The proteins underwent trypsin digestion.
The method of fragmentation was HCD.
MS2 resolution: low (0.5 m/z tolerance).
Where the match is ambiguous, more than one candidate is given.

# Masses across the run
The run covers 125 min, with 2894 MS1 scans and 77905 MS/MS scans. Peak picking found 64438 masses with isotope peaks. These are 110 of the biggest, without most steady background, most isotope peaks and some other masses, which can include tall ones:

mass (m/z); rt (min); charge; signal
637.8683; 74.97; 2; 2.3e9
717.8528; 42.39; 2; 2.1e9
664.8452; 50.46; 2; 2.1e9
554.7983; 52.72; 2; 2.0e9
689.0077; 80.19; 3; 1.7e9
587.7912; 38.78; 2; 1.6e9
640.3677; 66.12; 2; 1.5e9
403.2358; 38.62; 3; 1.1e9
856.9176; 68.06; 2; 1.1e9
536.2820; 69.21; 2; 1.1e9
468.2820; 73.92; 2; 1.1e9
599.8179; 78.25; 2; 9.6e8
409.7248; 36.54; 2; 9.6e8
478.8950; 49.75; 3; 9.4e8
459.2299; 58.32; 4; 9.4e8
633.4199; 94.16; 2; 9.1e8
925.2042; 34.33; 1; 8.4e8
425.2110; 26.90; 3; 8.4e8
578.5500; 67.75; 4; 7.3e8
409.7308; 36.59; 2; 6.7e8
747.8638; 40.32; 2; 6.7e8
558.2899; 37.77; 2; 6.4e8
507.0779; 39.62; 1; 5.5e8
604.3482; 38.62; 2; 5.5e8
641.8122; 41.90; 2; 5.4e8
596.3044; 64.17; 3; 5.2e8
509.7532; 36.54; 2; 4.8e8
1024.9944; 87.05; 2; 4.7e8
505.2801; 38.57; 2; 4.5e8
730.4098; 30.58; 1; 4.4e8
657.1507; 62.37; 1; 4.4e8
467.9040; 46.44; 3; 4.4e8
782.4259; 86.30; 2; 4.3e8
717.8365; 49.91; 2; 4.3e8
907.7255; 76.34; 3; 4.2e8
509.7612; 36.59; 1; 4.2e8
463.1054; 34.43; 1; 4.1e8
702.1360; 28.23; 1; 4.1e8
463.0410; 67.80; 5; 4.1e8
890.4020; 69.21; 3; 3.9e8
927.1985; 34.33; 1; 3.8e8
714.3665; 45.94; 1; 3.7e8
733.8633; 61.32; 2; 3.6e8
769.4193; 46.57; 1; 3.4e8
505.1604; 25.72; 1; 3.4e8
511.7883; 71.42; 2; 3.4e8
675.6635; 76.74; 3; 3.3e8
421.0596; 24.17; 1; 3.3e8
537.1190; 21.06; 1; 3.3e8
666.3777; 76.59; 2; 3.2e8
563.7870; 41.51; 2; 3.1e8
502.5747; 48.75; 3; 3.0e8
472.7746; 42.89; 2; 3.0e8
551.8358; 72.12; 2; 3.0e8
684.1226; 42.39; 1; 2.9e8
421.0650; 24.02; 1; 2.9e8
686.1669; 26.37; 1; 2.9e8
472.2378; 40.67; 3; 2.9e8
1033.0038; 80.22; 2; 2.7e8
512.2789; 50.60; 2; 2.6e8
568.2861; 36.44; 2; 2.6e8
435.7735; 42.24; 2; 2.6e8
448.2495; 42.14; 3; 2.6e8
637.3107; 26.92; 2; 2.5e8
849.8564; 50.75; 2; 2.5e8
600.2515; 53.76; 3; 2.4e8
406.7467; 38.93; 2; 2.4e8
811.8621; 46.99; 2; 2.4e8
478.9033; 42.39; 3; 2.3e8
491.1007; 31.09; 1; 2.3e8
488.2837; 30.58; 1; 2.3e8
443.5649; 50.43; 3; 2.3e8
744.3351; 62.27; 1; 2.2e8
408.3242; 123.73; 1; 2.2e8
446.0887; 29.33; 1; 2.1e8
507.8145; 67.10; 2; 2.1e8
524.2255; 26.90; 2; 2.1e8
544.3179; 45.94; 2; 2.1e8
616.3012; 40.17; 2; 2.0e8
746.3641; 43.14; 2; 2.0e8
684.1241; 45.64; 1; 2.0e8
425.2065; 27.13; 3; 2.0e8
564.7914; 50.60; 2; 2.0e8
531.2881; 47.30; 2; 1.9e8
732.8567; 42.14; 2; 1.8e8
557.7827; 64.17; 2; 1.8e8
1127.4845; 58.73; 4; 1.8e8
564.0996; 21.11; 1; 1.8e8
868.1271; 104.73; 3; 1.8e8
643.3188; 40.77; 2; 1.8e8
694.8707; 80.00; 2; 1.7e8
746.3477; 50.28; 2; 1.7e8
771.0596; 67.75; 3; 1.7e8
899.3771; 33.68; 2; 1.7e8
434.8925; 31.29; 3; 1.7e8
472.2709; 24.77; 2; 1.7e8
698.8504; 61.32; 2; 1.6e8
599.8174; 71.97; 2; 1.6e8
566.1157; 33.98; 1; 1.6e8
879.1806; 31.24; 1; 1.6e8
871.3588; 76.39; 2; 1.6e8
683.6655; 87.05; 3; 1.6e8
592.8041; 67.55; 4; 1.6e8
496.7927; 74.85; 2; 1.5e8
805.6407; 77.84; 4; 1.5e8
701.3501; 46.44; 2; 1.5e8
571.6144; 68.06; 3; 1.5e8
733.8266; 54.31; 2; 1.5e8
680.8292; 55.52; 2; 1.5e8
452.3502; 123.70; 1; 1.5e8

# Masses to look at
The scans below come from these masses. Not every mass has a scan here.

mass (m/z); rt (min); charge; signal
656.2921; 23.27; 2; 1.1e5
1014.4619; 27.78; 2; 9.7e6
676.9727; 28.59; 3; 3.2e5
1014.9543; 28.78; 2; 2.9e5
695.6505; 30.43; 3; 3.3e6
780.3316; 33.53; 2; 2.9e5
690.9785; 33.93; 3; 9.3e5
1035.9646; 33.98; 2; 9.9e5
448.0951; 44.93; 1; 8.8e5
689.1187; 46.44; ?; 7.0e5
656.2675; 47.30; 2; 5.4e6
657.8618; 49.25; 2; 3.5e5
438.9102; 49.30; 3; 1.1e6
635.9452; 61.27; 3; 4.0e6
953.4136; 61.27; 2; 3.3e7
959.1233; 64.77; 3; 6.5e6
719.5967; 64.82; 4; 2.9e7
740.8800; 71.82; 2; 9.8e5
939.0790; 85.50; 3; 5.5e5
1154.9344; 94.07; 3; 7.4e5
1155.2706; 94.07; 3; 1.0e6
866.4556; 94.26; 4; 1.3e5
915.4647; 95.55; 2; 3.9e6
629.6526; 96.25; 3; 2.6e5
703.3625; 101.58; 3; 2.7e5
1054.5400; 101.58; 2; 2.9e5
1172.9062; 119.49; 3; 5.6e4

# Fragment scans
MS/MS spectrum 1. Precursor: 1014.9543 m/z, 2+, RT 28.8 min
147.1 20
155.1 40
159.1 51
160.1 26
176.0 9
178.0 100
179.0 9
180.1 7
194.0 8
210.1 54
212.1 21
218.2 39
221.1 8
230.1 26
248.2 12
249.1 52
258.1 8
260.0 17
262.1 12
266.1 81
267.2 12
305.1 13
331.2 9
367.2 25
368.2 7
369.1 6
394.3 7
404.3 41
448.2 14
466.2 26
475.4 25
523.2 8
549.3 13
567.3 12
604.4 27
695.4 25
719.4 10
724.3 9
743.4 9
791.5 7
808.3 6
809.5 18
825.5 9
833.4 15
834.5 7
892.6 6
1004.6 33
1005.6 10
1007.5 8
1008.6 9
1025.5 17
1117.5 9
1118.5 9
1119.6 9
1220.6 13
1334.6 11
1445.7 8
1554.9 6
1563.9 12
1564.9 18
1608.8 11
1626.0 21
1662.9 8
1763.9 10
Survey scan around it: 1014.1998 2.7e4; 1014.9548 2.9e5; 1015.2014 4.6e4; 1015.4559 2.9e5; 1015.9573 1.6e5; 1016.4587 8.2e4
Labelled peaks: 147.1 [y1]; 218.2 [y2]; 404.3 [y3]; 475.4 [y4]; 604.4 [y5]; 719.4 [y6]; 833.4 [y7]; 1004.6 [y9]; 1119.6 [y10]; 1220.6 [y11]; 1334.6 [y12]; 1563.9 [y14]; 1662.9 [y15]; 1763.9 [y16]; 266.1 [b2]; 367.2 [b3]; 466.2 [b4]; 567.3 [b5]; 695.4 [b6]; 809.5 [b7]; 1025.5 [b9]; 1445.7 [y13-NH3]; 248.2 [b2-H2O]; 249.1 [b2-NH3]; 448.2 [b4-H2O]; 549.3 [b5-H2O]; 791.5 [b7-H2O]; 892.6 [b8-H2O]; 1007.5 [b9-H2O]; 1008.6 [b9-NH3]; 159.1 [imm(W)]; 368.2 [b3 M+1]; 834.5 [y7 M+1]; 1005.6 [y9 M+1]
Top hit: HQTVTQNTN[+0.9840]GNNDEAWAK
ID confidence: 98%

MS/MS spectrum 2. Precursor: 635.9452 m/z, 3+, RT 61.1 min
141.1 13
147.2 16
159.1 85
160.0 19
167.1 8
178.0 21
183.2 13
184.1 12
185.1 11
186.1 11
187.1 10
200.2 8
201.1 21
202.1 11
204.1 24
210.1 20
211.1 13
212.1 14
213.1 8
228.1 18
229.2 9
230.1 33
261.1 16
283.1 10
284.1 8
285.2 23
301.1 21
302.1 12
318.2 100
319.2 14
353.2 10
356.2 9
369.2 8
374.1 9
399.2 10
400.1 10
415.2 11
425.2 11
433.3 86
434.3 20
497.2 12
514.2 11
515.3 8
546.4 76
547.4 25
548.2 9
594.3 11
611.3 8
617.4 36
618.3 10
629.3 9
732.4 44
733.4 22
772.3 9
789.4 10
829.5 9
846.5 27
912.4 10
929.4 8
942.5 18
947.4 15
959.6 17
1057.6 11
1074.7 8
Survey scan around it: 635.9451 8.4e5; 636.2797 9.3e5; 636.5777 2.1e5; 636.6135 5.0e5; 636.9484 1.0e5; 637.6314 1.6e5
Labelled peaks: 147.2 [y1]; 204.1 [y2]; 261.1 [y3]; 318.2 [y4]; 433.3 [y5]; 546.4 [y6]; 617.4 [y7]; 732.4 [y8]; 846.5 [y9]; 959.6 [y10]; 1074.7 [y11]; 947.4 [b9]; 942.5 [y10-NH3]; 141.1 [b2-H2O]; 228.1 [b3-H2O]; 285.2 [b4-H2O]; 399.2 [b5-H2O]; 514.2 [b6-H2O]; 629.3 [b7-NH3]; 929.4 [b9-H2O]; 434.3 [y5 M+1]; 547.4 [y6 M+1]; 618.3 [y7 M+1]; 733.4 [y8 M+1]
Top hit: GTSGNDNWDLNDALDGGGK
ID confidence: 99%

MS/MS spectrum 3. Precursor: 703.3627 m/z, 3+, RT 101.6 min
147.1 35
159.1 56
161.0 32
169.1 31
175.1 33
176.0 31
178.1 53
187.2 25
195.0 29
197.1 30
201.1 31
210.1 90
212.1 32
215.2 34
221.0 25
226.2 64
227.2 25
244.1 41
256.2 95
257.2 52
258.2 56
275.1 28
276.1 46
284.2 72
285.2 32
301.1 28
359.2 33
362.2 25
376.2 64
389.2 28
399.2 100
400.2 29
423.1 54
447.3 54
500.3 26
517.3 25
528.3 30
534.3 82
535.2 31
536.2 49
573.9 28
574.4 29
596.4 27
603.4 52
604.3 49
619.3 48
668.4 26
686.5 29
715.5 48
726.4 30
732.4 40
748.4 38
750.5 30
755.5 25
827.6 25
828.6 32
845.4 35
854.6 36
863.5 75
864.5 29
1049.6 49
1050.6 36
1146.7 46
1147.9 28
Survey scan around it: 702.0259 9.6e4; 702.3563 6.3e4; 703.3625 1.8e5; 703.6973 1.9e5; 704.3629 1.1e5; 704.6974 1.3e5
Labelled peaks: 147.1 [y1]; 275.1 [y2]; 376.2 [y3]; 447.3 [y4]; 534.3 [y5]; 748.4 [y7]; 1049.6 [y9]; 1146.7 [y10]; 573.9 [y10^2]; 215.2 [b2]; 603.4 [b5]; 750.5 [b6]; 517.3 [y5-NH3]; 197.1 [b2-H2O]; 732.4 [b6-H2O]; 187.2 [a2]; 863.5 [y8 or b7]; 159.1 [imm(W)]; 535.2 [y5 M+1]; 1050.6 [y9 M+1]
Top hit: ITLC[+57.0215]DFIVPWDTLSATQK
ID confidence: 99%

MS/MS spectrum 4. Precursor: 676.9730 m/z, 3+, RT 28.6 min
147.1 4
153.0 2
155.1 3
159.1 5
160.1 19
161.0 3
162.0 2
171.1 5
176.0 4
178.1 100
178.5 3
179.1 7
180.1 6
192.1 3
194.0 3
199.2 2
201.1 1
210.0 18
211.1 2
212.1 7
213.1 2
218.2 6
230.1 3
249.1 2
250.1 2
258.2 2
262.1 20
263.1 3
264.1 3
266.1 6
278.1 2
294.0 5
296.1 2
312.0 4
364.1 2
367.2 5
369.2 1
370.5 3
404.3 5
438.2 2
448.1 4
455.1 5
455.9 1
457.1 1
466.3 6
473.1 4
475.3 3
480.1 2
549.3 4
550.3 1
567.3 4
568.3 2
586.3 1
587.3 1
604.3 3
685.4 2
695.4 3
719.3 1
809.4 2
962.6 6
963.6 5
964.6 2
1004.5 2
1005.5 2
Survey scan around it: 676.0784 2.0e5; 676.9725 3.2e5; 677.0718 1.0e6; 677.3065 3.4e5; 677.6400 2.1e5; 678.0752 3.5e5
The same neutral mass as scan 1, at another charge and at about the same time. The peaks in common include scan 1's b6, b7, y1, y2, y3, y4, y5 and y9.
Labelled peaks: 147.1 [y1]; 218.2 [y2]; 404.3 [y3]; 475.3 [y4]; 604.3 [y5]; 1004.5 [y9]; 266.1 [b2]; 367.2 [b3]; 466.3 [b4]; 567.3 [b5]; 695.4 [b6]; 809.4 [b7]; 549.3 [b5-H2O]; 159.1 [imm(W)]; 550.3 [b5-H2O M+1]
Top hit: HQTVTQNTN[+0.9840]GNNDEAWAK
ID confidence: 65%
Runners-up: HQTVTQNTNGNN[+0.9840]DEAWAK 15%; HQTVTQNTNGN[+0.9840]NDEAWAK 10%

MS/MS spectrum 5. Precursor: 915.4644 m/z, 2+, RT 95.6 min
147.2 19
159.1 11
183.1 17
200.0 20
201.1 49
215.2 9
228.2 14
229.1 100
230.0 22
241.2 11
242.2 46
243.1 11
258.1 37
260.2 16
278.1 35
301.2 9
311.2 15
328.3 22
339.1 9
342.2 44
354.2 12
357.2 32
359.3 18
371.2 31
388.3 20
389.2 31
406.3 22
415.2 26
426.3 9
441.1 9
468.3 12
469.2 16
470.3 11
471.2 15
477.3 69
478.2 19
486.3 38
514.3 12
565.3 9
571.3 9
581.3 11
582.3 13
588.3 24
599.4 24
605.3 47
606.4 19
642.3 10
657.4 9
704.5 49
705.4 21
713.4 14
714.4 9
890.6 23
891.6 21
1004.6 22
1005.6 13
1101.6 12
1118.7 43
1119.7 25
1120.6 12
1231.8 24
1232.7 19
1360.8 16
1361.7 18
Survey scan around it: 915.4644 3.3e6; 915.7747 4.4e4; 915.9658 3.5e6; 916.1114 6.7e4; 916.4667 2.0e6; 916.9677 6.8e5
Labelled peaks: 147.2 [y1]; 278.1 [y2]; 406.3 [y3]; 477.3 [y4]; 605.3 [y5]; 704.5 [y6]; 890.6 [y7]; 1004.6 [y8]; 1118.7 [y9]; 1231.8 [y10]; 1360.8 [y11]; 229.1 [b2]; 342.2 [b3]; 599.4 [b5]; 260.2 [y2-H2O]; 388.3 [y3-H2O]; 1101.6 [y9-NH3]; 581.3 [b5-H2O]; 582.3 [b5-NH3]; 201.1 [a2]; 571.3 [a5]; 159.1 [imm(W)]; 478.2 [y4 M+1]; 606.4 [y5 M+1]; 705.4 [y6 M+1]; 1005.6 [y8 M+1]; 1119.7 [y9 M+1]; 1232.7 [y10 M+1]
Top hit: IDLQEINNWVQAQMK
ID confidence: 70%
Runners-up: LDLQEINNWVQAQMK 25%

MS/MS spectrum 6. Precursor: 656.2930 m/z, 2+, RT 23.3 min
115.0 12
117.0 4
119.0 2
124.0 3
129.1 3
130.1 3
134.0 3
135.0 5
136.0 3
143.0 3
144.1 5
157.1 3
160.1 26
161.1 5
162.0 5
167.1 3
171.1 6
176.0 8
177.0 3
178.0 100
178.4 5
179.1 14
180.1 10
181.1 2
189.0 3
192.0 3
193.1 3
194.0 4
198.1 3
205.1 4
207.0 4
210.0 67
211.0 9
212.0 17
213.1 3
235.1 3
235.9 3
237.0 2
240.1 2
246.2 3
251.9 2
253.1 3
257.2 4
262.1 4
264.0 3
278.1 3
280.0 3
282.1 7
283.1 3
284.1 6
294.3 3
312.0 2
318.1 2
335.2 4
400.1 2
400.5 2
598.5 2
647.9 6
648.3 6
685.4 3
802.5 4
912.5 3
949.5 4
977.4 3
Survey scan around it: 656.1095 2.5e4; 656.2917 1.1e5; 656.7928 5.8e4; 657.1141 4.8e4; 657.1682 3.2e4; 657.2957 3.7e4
Labelled peaks: 335.2 [y2]; 912.5 [y7]; 400.1 [b3]; 685.4 [b6]; 977.4 [b8]; 157.1 [y1-H2O]; 318.1 [y2-NH3]; 129.1 [a1]; 257.2 [a2]
Top hit: RQDEGVYEC[+57.0215]R
ID confidence: 80%

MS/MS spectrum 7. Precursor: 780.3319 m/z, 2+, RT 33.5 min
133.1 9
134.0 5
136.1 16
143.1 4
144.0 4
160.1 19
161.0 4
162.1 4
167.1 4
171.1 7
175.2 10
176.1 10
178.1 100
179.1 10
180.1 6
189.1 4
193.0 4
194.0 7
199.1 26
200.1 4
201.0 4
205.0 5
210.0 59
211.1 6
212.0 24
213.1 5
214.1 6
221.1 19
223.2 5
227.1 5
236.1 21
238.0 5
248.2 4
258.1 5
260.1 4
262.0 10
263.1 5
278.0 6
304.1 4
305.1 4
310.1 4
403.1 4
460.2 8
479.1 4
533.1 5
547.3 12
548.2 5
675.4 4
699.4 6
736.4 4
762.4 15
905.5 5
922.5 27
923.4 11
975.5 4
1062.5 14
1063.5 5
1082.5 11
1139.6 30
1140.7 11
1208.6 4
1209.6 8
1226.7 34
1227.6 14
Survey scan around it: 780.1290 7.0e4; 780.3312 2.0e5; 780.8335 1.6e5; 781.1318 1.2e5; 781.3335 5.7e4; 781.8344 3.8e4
Labelled peaks: 175.2 [y1]; 304.1 [y2]; 547.3 [y5]; 675.4 [y6]; 762.4 [y7]; 922.5 [y8]; 1082.5 [y9]; 1226.7 [y11]; 221.1 [b2]; 905.5 [y8-NH3]; 1208.6 [y11-H2O]; 460.2 [b5-H2O or y4]; 1139.6 [y10 or b11-H2O]; 548.2 [y5 M+1]; 923.4 [y8 M+1]; 1227.6 [y11 M+1]
Top hit: YGLSGC[+57.0215]C[+57.0215]SQSGVER
ID confidence: 99%

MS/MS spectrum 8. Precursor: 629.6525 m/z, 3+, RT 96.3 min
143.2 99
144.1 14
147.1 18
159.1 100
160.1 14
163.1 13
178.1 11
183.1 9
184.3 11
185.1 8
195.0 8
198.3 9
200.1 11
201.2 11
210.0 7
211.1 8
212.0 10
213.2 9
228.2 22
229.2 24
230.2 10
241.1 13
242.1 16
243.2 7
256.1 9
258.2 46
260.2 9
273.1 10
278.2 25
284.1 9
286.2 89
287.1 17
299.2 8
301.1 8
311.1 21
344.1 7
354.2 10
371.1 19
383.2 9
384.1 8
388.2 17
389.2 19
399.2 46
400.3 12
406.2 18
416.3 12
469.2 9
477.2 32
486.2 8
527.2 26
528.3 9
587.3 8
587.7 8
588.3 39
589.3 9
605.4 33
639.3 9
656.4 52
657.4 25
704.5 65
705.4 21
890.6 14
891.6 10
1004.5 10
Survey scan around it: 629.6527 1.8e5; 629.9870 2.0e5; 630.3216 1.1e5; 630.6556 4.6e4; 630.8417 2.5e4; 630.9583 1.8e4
Labelled peaks: 147.1 [y1]; 278.2 [y2]; 406.2 [y3]; 477.2 [y4]; 605.4 [y5]; 704.5 [y6]; 1004.5 [y8]; 286.2 [b2]; 399.2 [b3]; 527.2 [b4]; 656.4 [b5]; 260.2 [y2-H2O]; 388.2 [y3-H2O]; 389.2 [y3-NH3]; 587.3 [y5-H2O]; 588.3 [y5-NH3]; 639.3 [b5-NH3]; 143.2 [a1]; 258.2 [a2]; 371.1 [a3]; 159.1 [imm(W)]; 400.3 [b3 M+1]; 528.3 [b4 M+1]; 589.3 [y5-NH3 M+1]; 657.4 [b5 M+1]; 705.4 [y6 M+1]
Top hit: [+57.0215]-LDLQEINNWVQAQMK
ID confidence: 35%
Runners-up: [+57.0215]-IDLQEINNWVQAQMK 35%

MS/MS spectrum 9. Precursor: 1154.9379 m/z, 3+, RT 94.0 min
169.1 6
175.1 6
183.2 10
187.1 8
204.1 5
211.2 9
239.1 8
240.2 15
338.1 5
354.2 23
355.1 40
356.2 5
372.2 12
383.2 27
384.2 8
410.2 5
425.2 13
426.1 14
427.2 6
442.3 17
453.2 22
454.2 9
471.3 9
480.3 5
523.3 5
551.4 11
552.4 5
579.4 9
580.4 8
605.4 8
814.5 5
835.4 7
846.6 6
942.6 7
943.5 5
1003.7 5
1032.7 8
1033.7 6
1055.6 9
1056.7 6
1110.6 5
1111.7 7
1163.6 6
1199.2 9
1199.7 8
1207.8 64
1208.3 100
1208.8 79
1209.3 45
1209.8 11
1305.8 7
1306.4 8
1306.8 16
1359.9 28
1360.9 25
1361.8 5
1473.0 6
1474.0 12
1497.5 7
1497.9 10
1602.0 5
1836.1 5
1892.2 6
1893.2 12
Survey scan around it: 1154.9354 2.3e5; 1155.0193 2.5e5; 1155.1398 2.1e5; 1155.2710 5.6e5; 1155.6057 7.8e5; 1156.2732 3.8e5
Labelled peaks: 175.1 [y1]; 442.3 [y4]; 605.4 [y5]; 846.6 [y7]; 1032.7 [y8]; 1163.6 [y9]; 1359.9 [y11]; 1473.0 [y12]; 1892.2 [y16]; 1110.6 [y19^2]; 1207.8 [y21^2]; 1305.8 [y23^2]; 372.2 [b3]; 471.3 [b4]; 425.2 [y4-NH3]; 239.1 [b2-H2O]; 240.2 [b2-NH3]; 354.2 [b3-H2O]; 355.1 [b3-NH3]; 453.2 [b4-H2O]; 551.4 [b5-NH3]; 835.4 [b8-H2O]; 356.2 [b3-NH3 M+1]; 454.2 [b4-H2O M+1]; 552.4 [b5-NH3 M+1]; 1033.7 [y8 M+1]; 1360.9 [y11 M+1]
Top hit: QQDVPLGDPVPPSQLGPHQLPVMWQLYPGLR
ID confidence: 90%

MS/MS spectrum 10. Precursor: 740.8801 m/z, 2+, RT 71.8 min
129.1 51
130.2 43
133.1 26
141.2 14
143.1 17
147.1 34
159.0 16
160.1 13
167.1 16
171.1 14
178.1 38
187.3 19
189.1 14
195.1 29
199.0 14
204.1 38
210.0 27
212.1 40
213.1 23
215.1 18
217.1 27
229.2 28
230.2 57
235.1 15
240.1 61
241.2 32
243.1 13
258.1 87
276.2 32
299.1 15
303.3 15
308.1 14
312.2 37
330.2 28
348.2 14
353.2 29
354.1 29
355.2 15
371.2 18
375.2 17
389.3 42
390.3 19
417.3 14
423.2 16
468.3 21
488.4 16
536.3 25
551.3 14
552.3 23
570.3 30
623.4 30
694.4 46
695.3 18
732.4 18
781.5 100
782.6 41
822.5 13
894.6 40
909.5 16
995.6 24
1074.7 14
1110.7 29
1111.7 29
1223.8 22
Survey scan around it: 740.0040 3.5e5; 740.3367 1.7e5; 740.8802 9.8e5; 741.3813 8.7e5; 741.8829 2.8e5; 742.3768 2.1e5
Labelled peaks: 147.1 [y1]; 276.2 [y2]; 389.3 [y3]; 536.3 [y4]; 623.4 [y5]; 694.4 [y6]; 781.5 [y7]; 894.6 [y8]; 995.6 [y9]; 1110.7 [y10]; 1223.8 [y11]; 258.1 [b2]; 371.2 [b3]; 129.1 [y1-H2O]; 240.1 [b2-H2O]; 353.2 [b3-H2O]; 354.1 [b3-NH3]; 468.3 [b4-H2O]; 570.3 [b5-NH3]; 230.2 [a2]; 695.3 [y6 M+1]; 782.6 [y7 M+1]
Top hit: QELDTLSASFLEK
ID confidence: 99%

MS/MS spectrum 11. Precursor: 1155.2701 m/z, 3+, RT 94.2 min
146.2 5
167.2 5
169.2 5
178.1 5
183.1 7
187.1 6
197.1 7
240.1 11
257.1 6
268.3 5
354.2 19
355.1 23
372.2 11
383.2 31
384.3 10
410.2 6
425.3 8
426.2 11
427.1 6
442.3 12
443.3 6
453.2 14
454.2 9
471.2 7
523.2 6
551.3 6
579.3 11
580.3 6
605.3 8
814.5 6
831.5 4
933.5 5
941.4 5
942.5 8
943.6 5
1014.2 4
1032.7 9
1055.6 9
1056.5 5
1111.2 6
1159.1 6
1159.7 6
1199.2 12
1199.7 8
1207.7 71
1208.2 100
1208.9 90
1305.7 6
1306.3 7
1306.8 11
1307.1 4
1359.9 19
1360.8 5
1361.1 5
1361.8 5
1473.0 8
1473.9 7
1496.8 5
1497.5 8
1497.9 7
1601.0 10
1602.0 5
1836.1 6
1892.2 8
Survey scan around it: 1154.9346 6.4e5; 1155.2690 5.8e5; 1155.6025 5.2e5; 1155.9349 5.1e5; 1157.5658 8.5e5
Labelled peaks: 442.3 [y4]; 1032.7 [y8]; 1359.9 [y11]; 1473.0 [y12]; 1601.0 [y13]; 1892.2 [y16]; 1159.1 [y20^2]; 1207.7 [y21^2]; 1305.7 [y23^2]; 1496.8 [y27^2]; 257.1 [b2]; 372.2 [b3]; 471.2 [b4]; 425.3 [y4-NH3]; 354.2 [b3-H2O]; 453.2 [b4-H2O]; 551.3 [b5-NH3]; 933.5 [b9-NH3]; 1360.8 [y11 M+1]; 1473.9 [y12 M+1]; 1602.0 [y13 M+1]
Top hit: QQDVPLGDPVPPSQLGPHQLPVMWQLYPGLR as its M+1 isotope
ID confidence: 85%

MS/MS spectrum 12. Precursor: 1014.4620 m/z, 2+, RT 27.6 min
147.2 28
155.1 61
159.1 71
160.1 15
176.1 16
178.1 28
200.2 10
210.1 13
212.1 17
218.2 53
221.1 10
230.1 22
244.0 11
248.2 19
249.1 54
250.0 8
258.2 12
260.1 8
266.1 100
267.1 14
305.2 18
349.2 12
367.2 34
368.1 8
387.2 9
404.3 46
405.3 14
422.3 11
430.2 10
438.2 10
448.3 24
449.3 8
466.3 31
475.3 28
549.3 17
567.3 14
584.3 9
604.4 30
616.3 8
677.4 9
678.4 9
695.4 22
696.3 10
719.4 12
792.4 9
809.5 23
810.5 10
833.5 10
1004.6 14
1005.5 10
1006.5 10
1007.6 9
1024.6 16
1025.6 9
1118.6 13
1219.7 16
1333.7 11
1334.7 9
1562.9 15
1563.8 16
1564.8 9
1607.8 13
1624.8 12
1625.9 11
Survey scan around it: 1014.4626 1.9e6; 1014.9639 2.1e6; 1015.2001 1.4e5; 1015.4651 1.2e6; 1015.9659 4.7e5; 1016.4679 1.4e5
Against scan 1, this peptide measures about 0.98 Da lighter. Recurring here: scan 1's y1, y2, y3, y4, y5, y6, y7 and y9.
Labelled peaks: 147.2 [y1]; 218.2 [y2]; 404.3 [y3]; 475.3 [y4]; 604.4 [y5]; 719.4 [y6]; 833.5 [y7]; 1004.6 [y9]; 1118.6 [y10]; 1219.7 [y11]; 1333.7 [y12]; 1562.9 [y14]; 266.1 [b2]; 367.2 [b3]; 466.3 [b4]; 567.3 [b5]; 695.4 [b6]; 809.5 [b7]; 1024.6 [b9]; 1624.8 [b15]; 200.2 [y2-H2O]; 387.2 [y3-NH3]; 248.2 [b2-H2O]; 249.1 [b2-NH3]; 349.2 [b3-H2O]; 448.3 [b4-H2O]; 549.3 [b5-H2O]; 677.4 [b6-H2O]; 792.4 [b7-NH3]; 1006.5 [b9-H2O]; 159.1 [imm(W)]; 368.1 [b3 M+1]; 405.3 [y3 M+1]; 696.3 [b6 M+1]; 810.5 [b7 M+1]; 1025.6 [b9 M+1]; 1334.7 [y12 M+1]; 1563.8 [y14 M+1]; 1625.9 [b15 M+1]
Top hit: HQTVTQNTNGNNDEAWAK
ID confidence: 99%

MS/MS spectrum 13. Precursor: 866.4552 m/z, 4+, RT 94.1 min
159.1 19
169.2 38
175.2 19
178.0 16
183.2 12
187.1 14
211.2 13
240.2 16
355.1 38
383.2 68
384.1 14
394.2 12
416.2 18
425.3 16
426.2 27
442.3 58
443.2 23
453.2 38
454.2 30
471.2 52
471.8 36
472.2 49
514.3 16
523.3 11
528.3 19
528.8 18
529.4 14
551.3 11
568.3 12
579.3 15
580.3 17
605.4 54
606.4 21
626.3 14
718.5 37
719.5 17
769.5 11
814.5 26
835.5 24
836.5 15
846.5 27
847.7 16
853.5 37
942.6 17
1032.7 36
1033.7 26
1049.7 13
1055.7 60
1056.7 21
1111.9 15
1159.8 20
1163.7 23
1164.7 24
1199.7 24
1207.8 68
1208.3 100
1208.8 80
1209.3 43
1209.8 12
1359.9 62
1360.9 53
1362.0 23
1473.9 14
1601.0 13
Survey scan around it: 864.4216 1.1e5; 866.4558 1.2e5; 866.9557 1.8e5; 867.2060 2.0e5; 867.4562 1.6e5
Same neutral mass as scan 9, at another charge and at about the same time. Shared peaks include scan 9's y1, y4, y5, y7, y8, y9, y11 and y21^2.
Labelled peaks: 175.2 [y1]; 442.3 [y4]; 605.4 [y5]; 718.5 [y6]; 846.5 [y7]; 1032.7 [y8]; 1163.7 [y9]; 1359.9 [y11]; 1601.0 [y13]; 1207.8 [y21^2]; 471.2 [b4]; 568.3 [b5]; 853.5 [b8]; 1049.7 [b10]; 425.3 [y4-NH3]; 240.2 [b2-NH3]; 355.1 [b3-NH3]; 453.2 [b4-H2O]; 551.3 [b5-NH3]; 835.5 [b8-H2O]; 159.1 [imm(W)]; 443.2 [y4 M+1]; 606.4 [y5 M+1]; 719.5 [y6 M+1]; 836.5 [b8-H2O M+1]; 847.7 [y7 M+1]; 1033.7 [y8 M+1]; 1360.9 [y11 M+1]
Top hit: QQDVPLGDPVPPSQLGPHQLPVMWQLYPGLR
ID confidence: 99%

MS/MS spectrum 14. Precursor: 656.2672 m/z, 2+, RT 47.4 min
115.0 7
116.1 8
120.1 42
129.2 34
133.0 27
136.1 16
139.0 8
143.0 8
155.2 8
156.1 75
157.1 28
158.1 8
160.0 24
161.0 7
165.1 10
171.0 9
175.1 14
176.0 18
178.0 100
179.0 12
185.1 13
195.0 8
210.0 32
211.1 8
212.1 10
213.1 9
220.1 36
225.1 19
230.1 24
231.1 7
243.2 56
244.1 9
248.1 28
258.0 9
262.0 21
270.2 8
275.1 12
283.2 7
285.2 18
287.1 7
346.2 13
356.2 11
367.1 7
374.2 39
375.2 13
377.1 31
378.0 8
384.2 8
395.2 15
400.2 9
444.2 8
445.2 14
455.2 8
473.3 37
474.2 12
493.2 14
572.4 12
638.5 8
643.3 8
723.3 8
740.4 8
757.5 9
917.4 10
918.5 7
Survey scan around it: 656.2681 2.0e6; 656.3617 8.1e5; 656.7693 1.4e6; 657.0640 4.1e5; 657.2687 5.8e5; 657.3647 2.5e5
Labelled peaks: 156.1 [y1]; 243.2 [y2]; 374.2 [y3]; 473.3 [y4]; 572.4 [y5]; 643.3 [y6]; 757.5 [y7]; 917.4 [y8]; 248.1 [b2]; 395.2 [b3]; 225.1 [y2-H2O]; 356.2 [y3-H2O]; 455.2 [y4-H2O]; 230.1 [b2-H2O]; 377.1 [b3-H2O]; 723.3 [b6-NH3]; 133.0 [a1]; 220.1 [a2]; 367.1 [a3]; 120.1 [imm(F)]; 375.2 [y3 M+1]; 378.0 [b3-H2O M+1]; 474.2 [y4 M+1]; 918.5 [y8 M+1]
Top hit: C[+57.0215]SFC[+57.0215]NAVVMSH
ID confidence: 99%

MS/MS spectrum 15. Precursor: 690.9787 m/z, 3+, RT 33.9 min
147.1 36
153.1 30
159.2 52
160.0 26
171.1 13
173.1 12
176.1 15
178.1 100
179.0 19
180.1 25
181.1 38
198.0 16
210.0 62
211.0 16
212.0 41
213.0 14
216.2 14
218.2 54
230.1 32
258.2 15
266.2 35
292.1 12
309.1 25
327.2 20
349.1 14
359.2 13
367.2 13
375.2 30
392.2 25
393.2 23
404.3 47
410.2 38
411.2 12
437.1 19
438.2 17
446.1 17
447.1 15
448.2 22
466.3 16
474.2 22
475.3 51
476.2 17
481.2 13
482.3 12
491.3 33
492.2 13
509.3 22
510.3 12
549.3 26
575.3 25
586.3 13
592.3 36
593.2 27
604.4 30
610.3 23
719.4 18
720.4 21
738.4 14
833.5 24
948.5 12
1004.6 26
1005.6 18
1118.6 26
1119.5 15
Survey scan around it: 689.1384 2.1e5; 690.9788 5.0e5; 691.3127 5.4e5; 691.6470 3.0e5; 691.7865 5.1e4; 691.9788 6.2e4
Relative to scan 12, this peptide measures about 43.00 Da heavier. Shared peaks include scan 12's y2, y3, y4, y5, y6, y7, y9 and y10. Moved by the same mass: that scan's b2 to 309.1, b3 to 410.2, b4 to 509.3, b6 to 738.4.
Labelled peaks: 147.1 [y1]; 218.2 [y2]; 404.3 [y3]; 475.3 [y4]; 604.4 [y5]; 719.4 [y6]; 833.5 [y7]; 1004.6 [y9]; 1118.6 [y10]; 181.1 [b1]; 309.1 [b2]; 410.2 [b3]; 509.3 [b4]; 738.4 [b6]; 586.3 [y5-H2O]; 292.1 [b2-NH3]; 392.2 [b3-H2O]; 491.3 [b4-H2O]; 592.3 [b5-H2O]; 720.4 [b6-H2O]; 153.1 [a1]; 610.3 [b5 or y11^2]; 159.2 [imm(W)]; 411.2 [b3 M+1]; 476.2 [y4 M+1]; 1005.6 [y9 M+1]; 1119.5 [y10 M+1]
Top hit: [+43.0058]-HQTVTQNTNGNNDEAWAK
ID confidence: 90%

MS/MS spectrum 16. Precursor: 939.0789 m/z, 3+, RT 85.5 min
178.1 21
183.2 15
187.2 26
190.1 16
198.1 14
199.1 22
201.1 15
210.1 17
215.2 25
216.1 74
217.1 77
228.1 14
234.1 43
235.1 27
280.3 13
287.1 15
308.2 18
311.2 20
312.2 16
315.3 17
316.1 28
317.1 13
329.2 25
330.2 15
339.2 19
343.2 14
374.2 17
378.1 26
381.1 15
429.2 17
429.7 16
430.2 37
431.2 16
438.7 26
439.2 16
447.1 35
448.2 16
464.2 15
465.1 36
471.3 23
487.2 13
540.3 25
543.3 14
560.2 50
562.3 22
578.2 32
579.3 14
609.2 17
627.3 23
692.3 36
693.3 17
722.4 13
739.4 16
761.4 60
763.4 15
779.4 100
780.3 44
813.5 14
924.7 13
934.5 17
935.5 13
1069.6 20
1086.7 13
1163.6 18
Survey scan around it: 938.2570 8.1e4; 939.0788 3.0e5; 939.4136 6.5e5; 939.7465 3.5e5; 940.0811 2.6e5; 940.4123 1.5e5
Labelled peaks: 234.1 [y2]; 562.3 [y5]; 378.1 [b2]; 465.1 [b3]; 578.2 [b4]; 692.3 [b5]; 779.4 [b6]; 217.1 [y2-NH3]; 329.2 [y3-H2O]; 447.1 [b3-H2O]; 560.2 [b4-H2O]; 761.4 [b6-H2O]; 190.1 [a1]; 216.1 [y2-H2O or y4-NH3^2]; 579.3 [b4 M+1]; 693.3 [b5 M+1]; 780.3 [b6 M+1]
Top hit: [+57.0215]-C[+57.0215]C[+57.0215]SINSPPLYC[+57.0215]SSEIDAEINTLQS
ID confidence: 40%

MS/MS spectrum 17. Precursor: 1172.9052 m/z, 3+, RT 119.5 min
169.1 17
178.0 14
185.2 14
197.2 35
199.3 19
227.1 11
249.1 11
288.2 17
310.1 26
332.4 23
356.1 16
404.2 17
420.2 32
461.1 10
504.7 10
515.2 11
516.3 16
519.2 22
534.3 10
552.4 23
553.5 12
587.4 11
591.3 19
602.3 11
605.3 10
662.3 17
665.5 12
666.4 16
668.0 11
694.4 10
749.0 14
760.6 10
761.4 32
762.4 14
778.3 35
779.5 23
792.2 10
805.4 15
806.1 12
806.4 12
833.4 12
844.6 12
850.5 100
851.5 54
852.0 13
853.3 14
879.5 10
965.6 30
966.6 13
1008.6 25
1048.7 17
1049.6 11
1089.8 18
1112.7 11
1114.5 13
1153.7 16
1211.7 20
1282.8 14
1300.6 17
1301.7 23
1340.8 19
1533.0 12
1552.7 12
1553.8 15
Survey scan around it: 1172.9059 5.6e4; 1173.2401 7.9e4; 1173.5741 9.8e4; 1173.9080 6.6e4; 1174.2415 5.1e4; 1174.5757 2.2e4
Labelled peaks: 420.2 [y3]; 519.2 [y4]; 666.4 [y5]; 850.5 [y7]; 965.6 [y8]; 1112.7 [y9]; 1211.7 [y10]; 1340.8 [y11]; 1552.7 [y13]; 404.2 [b3]; 778.3 [b6]; 879.5 [b7]; 1008.6 [b8]; 1300.6 [b10]; 515.2 [b4-NH3]; 662.3 [b5-NH3]; 761.4 [b6-NH3]; 853.3 [b14-H2O^2]; 833.4 [y14^2 or y7-NH3]; 1153.7 [b19^2 or b9-H2O]; 762.4 [b6-NH3 M+1]; 851.5 [y7 M+1]; 966.6 [y8 M+1]
Top hit: QC[+57.0215]DQFVTEYEPVLIEILVEVM[+15.9949]DPSFVC[+57.0215]LK
ID confidence: 99%

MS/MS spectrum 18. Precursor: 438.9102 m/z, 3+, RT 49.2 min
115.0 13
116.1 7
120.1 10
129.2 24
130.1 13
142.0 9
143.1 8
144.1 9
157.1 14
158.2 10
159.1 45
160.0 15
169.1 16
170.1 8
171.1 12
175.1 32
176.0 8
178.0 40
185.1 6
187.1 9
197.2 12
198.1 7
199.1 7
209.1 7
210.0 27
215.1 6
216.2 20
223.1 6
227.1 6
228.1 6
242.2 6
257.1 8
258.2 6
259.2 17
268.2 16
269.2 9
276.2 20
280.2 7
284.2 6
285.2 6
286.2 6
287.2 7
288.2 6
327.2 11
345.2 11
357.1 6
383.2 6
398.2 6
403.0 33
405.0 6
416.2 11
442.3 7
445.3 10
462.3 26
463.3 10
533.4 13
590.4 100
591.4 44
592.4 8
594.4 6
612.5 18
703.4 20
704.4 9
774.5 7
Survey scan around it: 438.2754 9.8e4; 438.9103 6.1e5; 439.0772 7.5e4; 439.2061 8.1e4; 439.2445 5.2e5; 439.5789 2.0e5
Labelled peaks: 175.1 [y1]; 276.2 [y2]; 462.3 [y3]; 533.4 [y4]; 590.4 [y5]; 703.4 [y6]; 774.5 [y7]; 216.2 [b2]; 345.2 [b3]; 442.3 [b4]; 612.5 [b6]; 157.1 [y1-H2O]; 259.2 [y2-NH3]; 445.3 [y3-NH3]; 327.2 [b3-H2O]; 594.4 [b6-H2O]; 159.1 [imm(W)]; 463.3 [y3 M+1]; 591.4 [y5 M+1]; 704.4 [y6 M+1]
Top hit: SKEPVALGAWTR
ID confidence: 99%

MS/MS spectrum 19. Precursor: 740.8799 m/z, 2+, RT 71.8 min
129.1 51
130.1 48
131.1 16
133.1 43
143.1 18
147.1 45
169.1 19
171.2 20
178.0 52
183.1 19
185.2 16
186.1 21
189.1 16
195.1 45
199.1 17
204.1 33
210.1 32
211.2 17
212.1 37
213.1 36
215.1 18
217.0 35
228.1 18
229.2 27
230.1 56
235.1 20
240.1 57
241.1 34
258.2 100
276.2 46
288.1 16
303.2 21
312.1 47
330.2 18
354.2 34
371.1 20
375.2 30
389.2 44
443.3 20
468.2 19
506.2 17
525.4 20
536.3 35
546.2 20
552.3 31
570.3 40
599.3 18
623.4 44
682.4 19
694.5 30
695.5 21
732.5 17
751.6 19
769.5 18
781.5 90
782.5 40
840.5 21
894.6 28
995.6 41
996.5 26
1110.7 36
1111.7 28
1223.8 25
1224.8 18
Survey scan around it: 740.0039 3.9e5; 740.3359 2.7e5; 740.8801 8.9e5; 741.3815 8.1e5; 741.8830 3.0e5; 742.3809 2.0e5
The same precursor as scan 10 and at about the same time. Shared peaks include scan 10's y4, y5, y6, y7, y8, y9, y10 and y11.
Labelled peaks: 147.1 [y1]; 276.2 [y2]; 389.2 [y3]; 536.3 [y4]; 623.4 [y5]; 694.5 [y6]; 781.5 [y7]; 894.6 [y8]; 995.6 [y9]; 1110.7 [y10]; 1223.8 [y11]; 258.2 [b2]; 371.1 [b3]; 129.1 [y1-H2O]; 240.1 [b2-H2O]; 354.2 [b3-NH3]; 468.2 [b4-H2O]; 570.3 [b5-NH3]; 682.4 [b6-H2O]; 769.5 [b7-H2O]; 840.5 [b8-H2O]; 230.1 [a2]; 782.5 [y7 M+1]; 996.5 [y9 M+1]; 1111.7 [y10 M+1]; 1224.8 [y11 M+1]
Top hit: QELDTLSASFLEK
ID confidence: 99%

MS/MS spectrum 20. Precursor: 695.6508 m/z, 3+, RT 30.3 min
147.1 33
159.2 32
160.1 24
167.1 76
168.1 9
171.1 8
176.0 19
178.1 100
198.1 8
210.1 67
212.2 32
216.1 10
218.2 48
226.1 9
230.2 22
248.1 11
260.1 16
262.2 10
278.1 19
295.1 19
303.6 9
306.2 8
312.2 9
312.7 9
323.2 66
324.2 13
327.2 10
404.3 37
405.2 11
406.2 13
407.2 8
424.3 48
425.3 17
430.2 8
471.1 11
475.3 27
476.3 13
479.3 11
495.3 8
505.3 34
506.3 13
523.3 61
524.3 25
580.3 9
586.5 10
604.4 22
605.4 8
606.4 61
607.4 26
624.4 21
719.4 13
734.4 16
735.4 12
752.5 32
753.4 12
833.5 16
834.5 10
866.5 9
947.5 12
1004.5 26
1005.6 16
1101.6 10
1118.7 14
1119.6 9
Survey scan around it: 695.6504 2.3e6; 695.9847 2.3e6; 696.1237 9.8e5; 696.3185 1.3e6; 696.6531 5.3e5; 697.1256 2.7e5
Compared with scan 12, the neutral mass is about 57.02 Da heavier. Recurring here: that scan's y2, y3, y4, y5, y6, y7, y9 and y10. Shifted by that mass: scan 12's b2 to 323.2, b3 to 424.3, b4 to 523.3, b5 to 624.4, b6 to 752.5.
Labelled peaks: 147.1 [y1]; 218.2 [y2]; 404.3 [y3]; 475.3 [y4]; 604.4 [y5]; 719.4 [y6]; 833.5 [y7]; 947.5 [y8]; 1004.5 [y9]; 1118.7 [y10]; 323.2 [b2]; 424.3 [b3]; 523.3 [b4]; 262.2 [b4^2]; 624.4 [b5]; 312.7 [b5^2]; 752.5 [b6]; 866.5 [b7]; 1101.6 [y10-NH3]; 306.2 [b2-NH3]; 406.2 [b3-H2O]; 505.3 [b4-H2O]; 606.4 [b5-H2O]; 734.4 [b6-H2O]; 167.1 [a1]; 295.1 [a2]; 159.2 [imm(W)]; 405.2 [y3 M+1]; 425.3 [b3 M+1]; 524.3 [b4 M+1]; 605.4 [y5 M+1]; 607.4 [b5-H2O M+1]; 753.4 [b6 M+1]; 834.5 [y7 M+1]; 1005.6 [y9 M+1]; 1119.6 [y10 M+1]
Top hit: [+57.0215]-HQTVTQNTNGNNDEAWAK
ID confidence: 70%

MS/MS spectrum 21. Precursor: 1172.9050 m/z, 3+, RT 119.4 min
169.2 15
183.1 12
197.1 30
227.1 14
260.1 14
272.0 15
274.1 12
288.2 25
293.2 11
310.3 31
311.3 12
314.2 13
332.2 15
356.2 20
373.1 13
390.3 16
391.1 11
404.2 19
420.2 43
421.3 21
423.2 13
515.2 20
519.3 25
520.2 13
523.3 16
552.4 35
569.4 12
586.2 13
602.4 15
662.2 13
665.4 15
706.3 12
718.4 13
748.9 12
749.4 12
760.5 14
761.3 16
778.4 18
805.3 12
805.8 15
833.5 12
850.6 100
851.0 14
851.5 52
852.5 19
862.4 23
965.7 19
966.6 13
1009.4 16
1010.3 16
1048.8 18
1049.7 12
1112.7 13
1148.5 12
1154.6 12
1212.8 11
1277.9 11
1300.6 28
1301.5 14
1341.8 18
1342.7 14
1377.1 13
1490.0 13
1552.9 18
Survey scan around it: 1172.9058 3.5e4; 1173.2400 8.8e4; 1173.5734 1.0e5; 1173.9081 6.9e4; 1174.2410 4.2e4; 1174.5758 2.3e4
Same precursor as scan 17 and at about the same time. Shared peaks include scan 17's b6, b10, y3, y4, y7, y8, y9 and y13.
Labelled peaks: 260.1 [y2]; 420.2 [y3]; 519.3 [y4]; 850.6 [y7]; 965.7 [y8]; 1112.7 [y9]; 1552.9 [y13]; 404.2 [b3]; 778.4 [b6]; 1300.6 [b10]; 515.2 [b4-NH3]; 760.5 [b6-H2O]; 761.3 [b6-NH3]; 1154.6 [b9-NH3]; 833.5 [y14^2 or y7-NH3]; 966.6 [y8 M+1]; 1301.5 [b10 M+1]
Top hit: QC[+57.0215]DQFVTEYEPVLIEILVEVM[+15.9949]DPSFVC[+57.0215]LK
ID confidence: 90%

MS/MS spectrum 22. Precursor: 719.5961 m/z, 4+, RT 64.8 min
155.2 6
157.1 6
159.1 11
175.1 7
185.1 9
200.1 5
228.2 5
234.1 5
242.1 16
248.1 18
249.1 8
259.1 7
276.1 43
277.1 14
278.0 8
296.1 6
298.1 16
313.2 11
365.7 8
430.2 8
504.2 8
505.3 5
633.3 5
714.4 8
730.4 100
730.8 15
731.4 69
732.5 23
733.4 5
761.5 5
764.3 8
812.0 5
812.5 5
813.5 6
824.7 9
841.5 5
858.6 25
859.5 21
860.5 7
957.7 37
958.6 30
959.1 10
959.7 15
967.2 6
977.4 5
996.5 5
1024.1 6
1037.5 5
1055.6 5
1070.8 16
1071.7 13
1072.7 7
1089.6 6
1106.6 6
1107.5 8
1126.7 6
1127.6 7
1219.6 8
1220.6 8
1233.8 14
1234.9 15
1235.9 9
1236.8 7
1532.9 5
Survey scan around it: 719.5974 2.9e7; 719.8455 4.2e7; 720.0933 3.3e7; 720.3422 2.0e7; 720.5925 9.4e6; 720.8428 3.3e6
Labelled peaks: 175.1 [y1]; 504.2 [y4]; 633.3 [y5]; 730.4 [y6]; 365.7 [y6^2]; 858.6 [y7]; 430.2 [y7^2]; 957.7 [y8]; 1070.8 [y9]; 1233.8 [y10]; 276.1 [b2]; 157.1 [y1-H2O]; 841.5 [y7-NH3]; 812.5 [b7-H2O]; 1234.9 [b22-H2O^2]; 248.1 [a2]; 1071.7 [y9 M+1]
Top hit: DC[+57.0215]LQALEDGHDTSSIYLVKPENTNR
ID confidence: 90%

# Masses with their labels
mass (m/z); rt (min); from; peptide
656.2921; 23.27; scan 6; RQDEGVYEC[+57.0215]R (uncertain)
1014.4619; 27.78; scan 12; HQTVTQNTNGNNDEAWAK
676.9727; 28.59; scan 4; HQTVTQNTN[+0.9840]GNNDEAWAK (site uncertain)
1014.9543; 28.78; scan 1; HQTVTQNTN[+0.9840]GNNDEAWAK
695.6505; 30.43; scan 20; [+57.0215]-HQTVTQNTNGNNDEAWAK (uncertain)
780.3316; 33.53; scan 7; YGLSGC[+57.0215]C[+57.0215]SQSGVER
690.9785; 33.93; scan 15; [+43.0058]-HQTVTQNTNGNNDEAWAK
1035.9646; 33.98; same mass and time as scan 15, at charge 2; [+43.0058]-HQTVTQNTNGNNDEAWAK
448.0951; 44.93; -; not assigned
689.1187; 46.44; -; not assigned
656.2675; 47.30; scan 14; C[+57.0215]SFC[+57.0215]NAVVMSH
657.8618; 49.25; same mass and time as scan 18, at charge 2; SKEPVALGAWTR
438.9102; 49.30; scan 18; SKEPVALGAWTR
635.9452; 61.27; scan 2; GTSGNDNWDLNDALDGGGK
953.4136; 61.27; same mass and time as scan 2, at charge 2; GTSGNDNWDLNDALDGGGK
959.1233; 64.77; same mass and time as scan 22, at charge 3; DC[+57.0215]LQALEDGHDTSSIYLVKPENTNR
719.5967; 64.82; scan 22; DC[+57.0215]LQALEDGHDTSSIYLVKPENTNR
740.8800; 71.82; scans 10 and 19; QELDTLSASFLEK
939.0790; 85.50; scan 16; [+57.0215]-C[+57.0215]C[+57.0215]SINSPPLYC[+57.0215]SSEIDAEINTLQS (only a guess)
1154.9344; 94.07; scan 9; QQDVPLGDPVPPSQLGPHQLPVMWQLYPGLR
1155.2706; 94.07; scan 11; QQDVPLGDPVPPSQLGPHQLPVMWQLYPGLR as its M+1 isotope
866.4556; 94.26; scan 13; QQDVPLGDPVPPSQLGPHQLPVMWQLYPGLR
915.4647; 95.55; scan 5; IDLQEINNWVQAQMK (I or L uncertain)
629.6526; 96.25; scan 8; [+57.0215]-LDLQEINNWVQAQMK (only a guess)
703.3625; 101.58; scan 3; ITLC[+57.0215]DFIVPWDTLSATQK
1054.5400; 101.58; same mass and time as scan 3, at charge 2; ITLC[+57.0215]DFIVPWDTLSATQK
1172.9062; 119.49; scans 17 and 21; QC[+57.0215]DQFVTEYEPVLIEILVEVM[+15.9949]DPSFVC[+57.0215]LK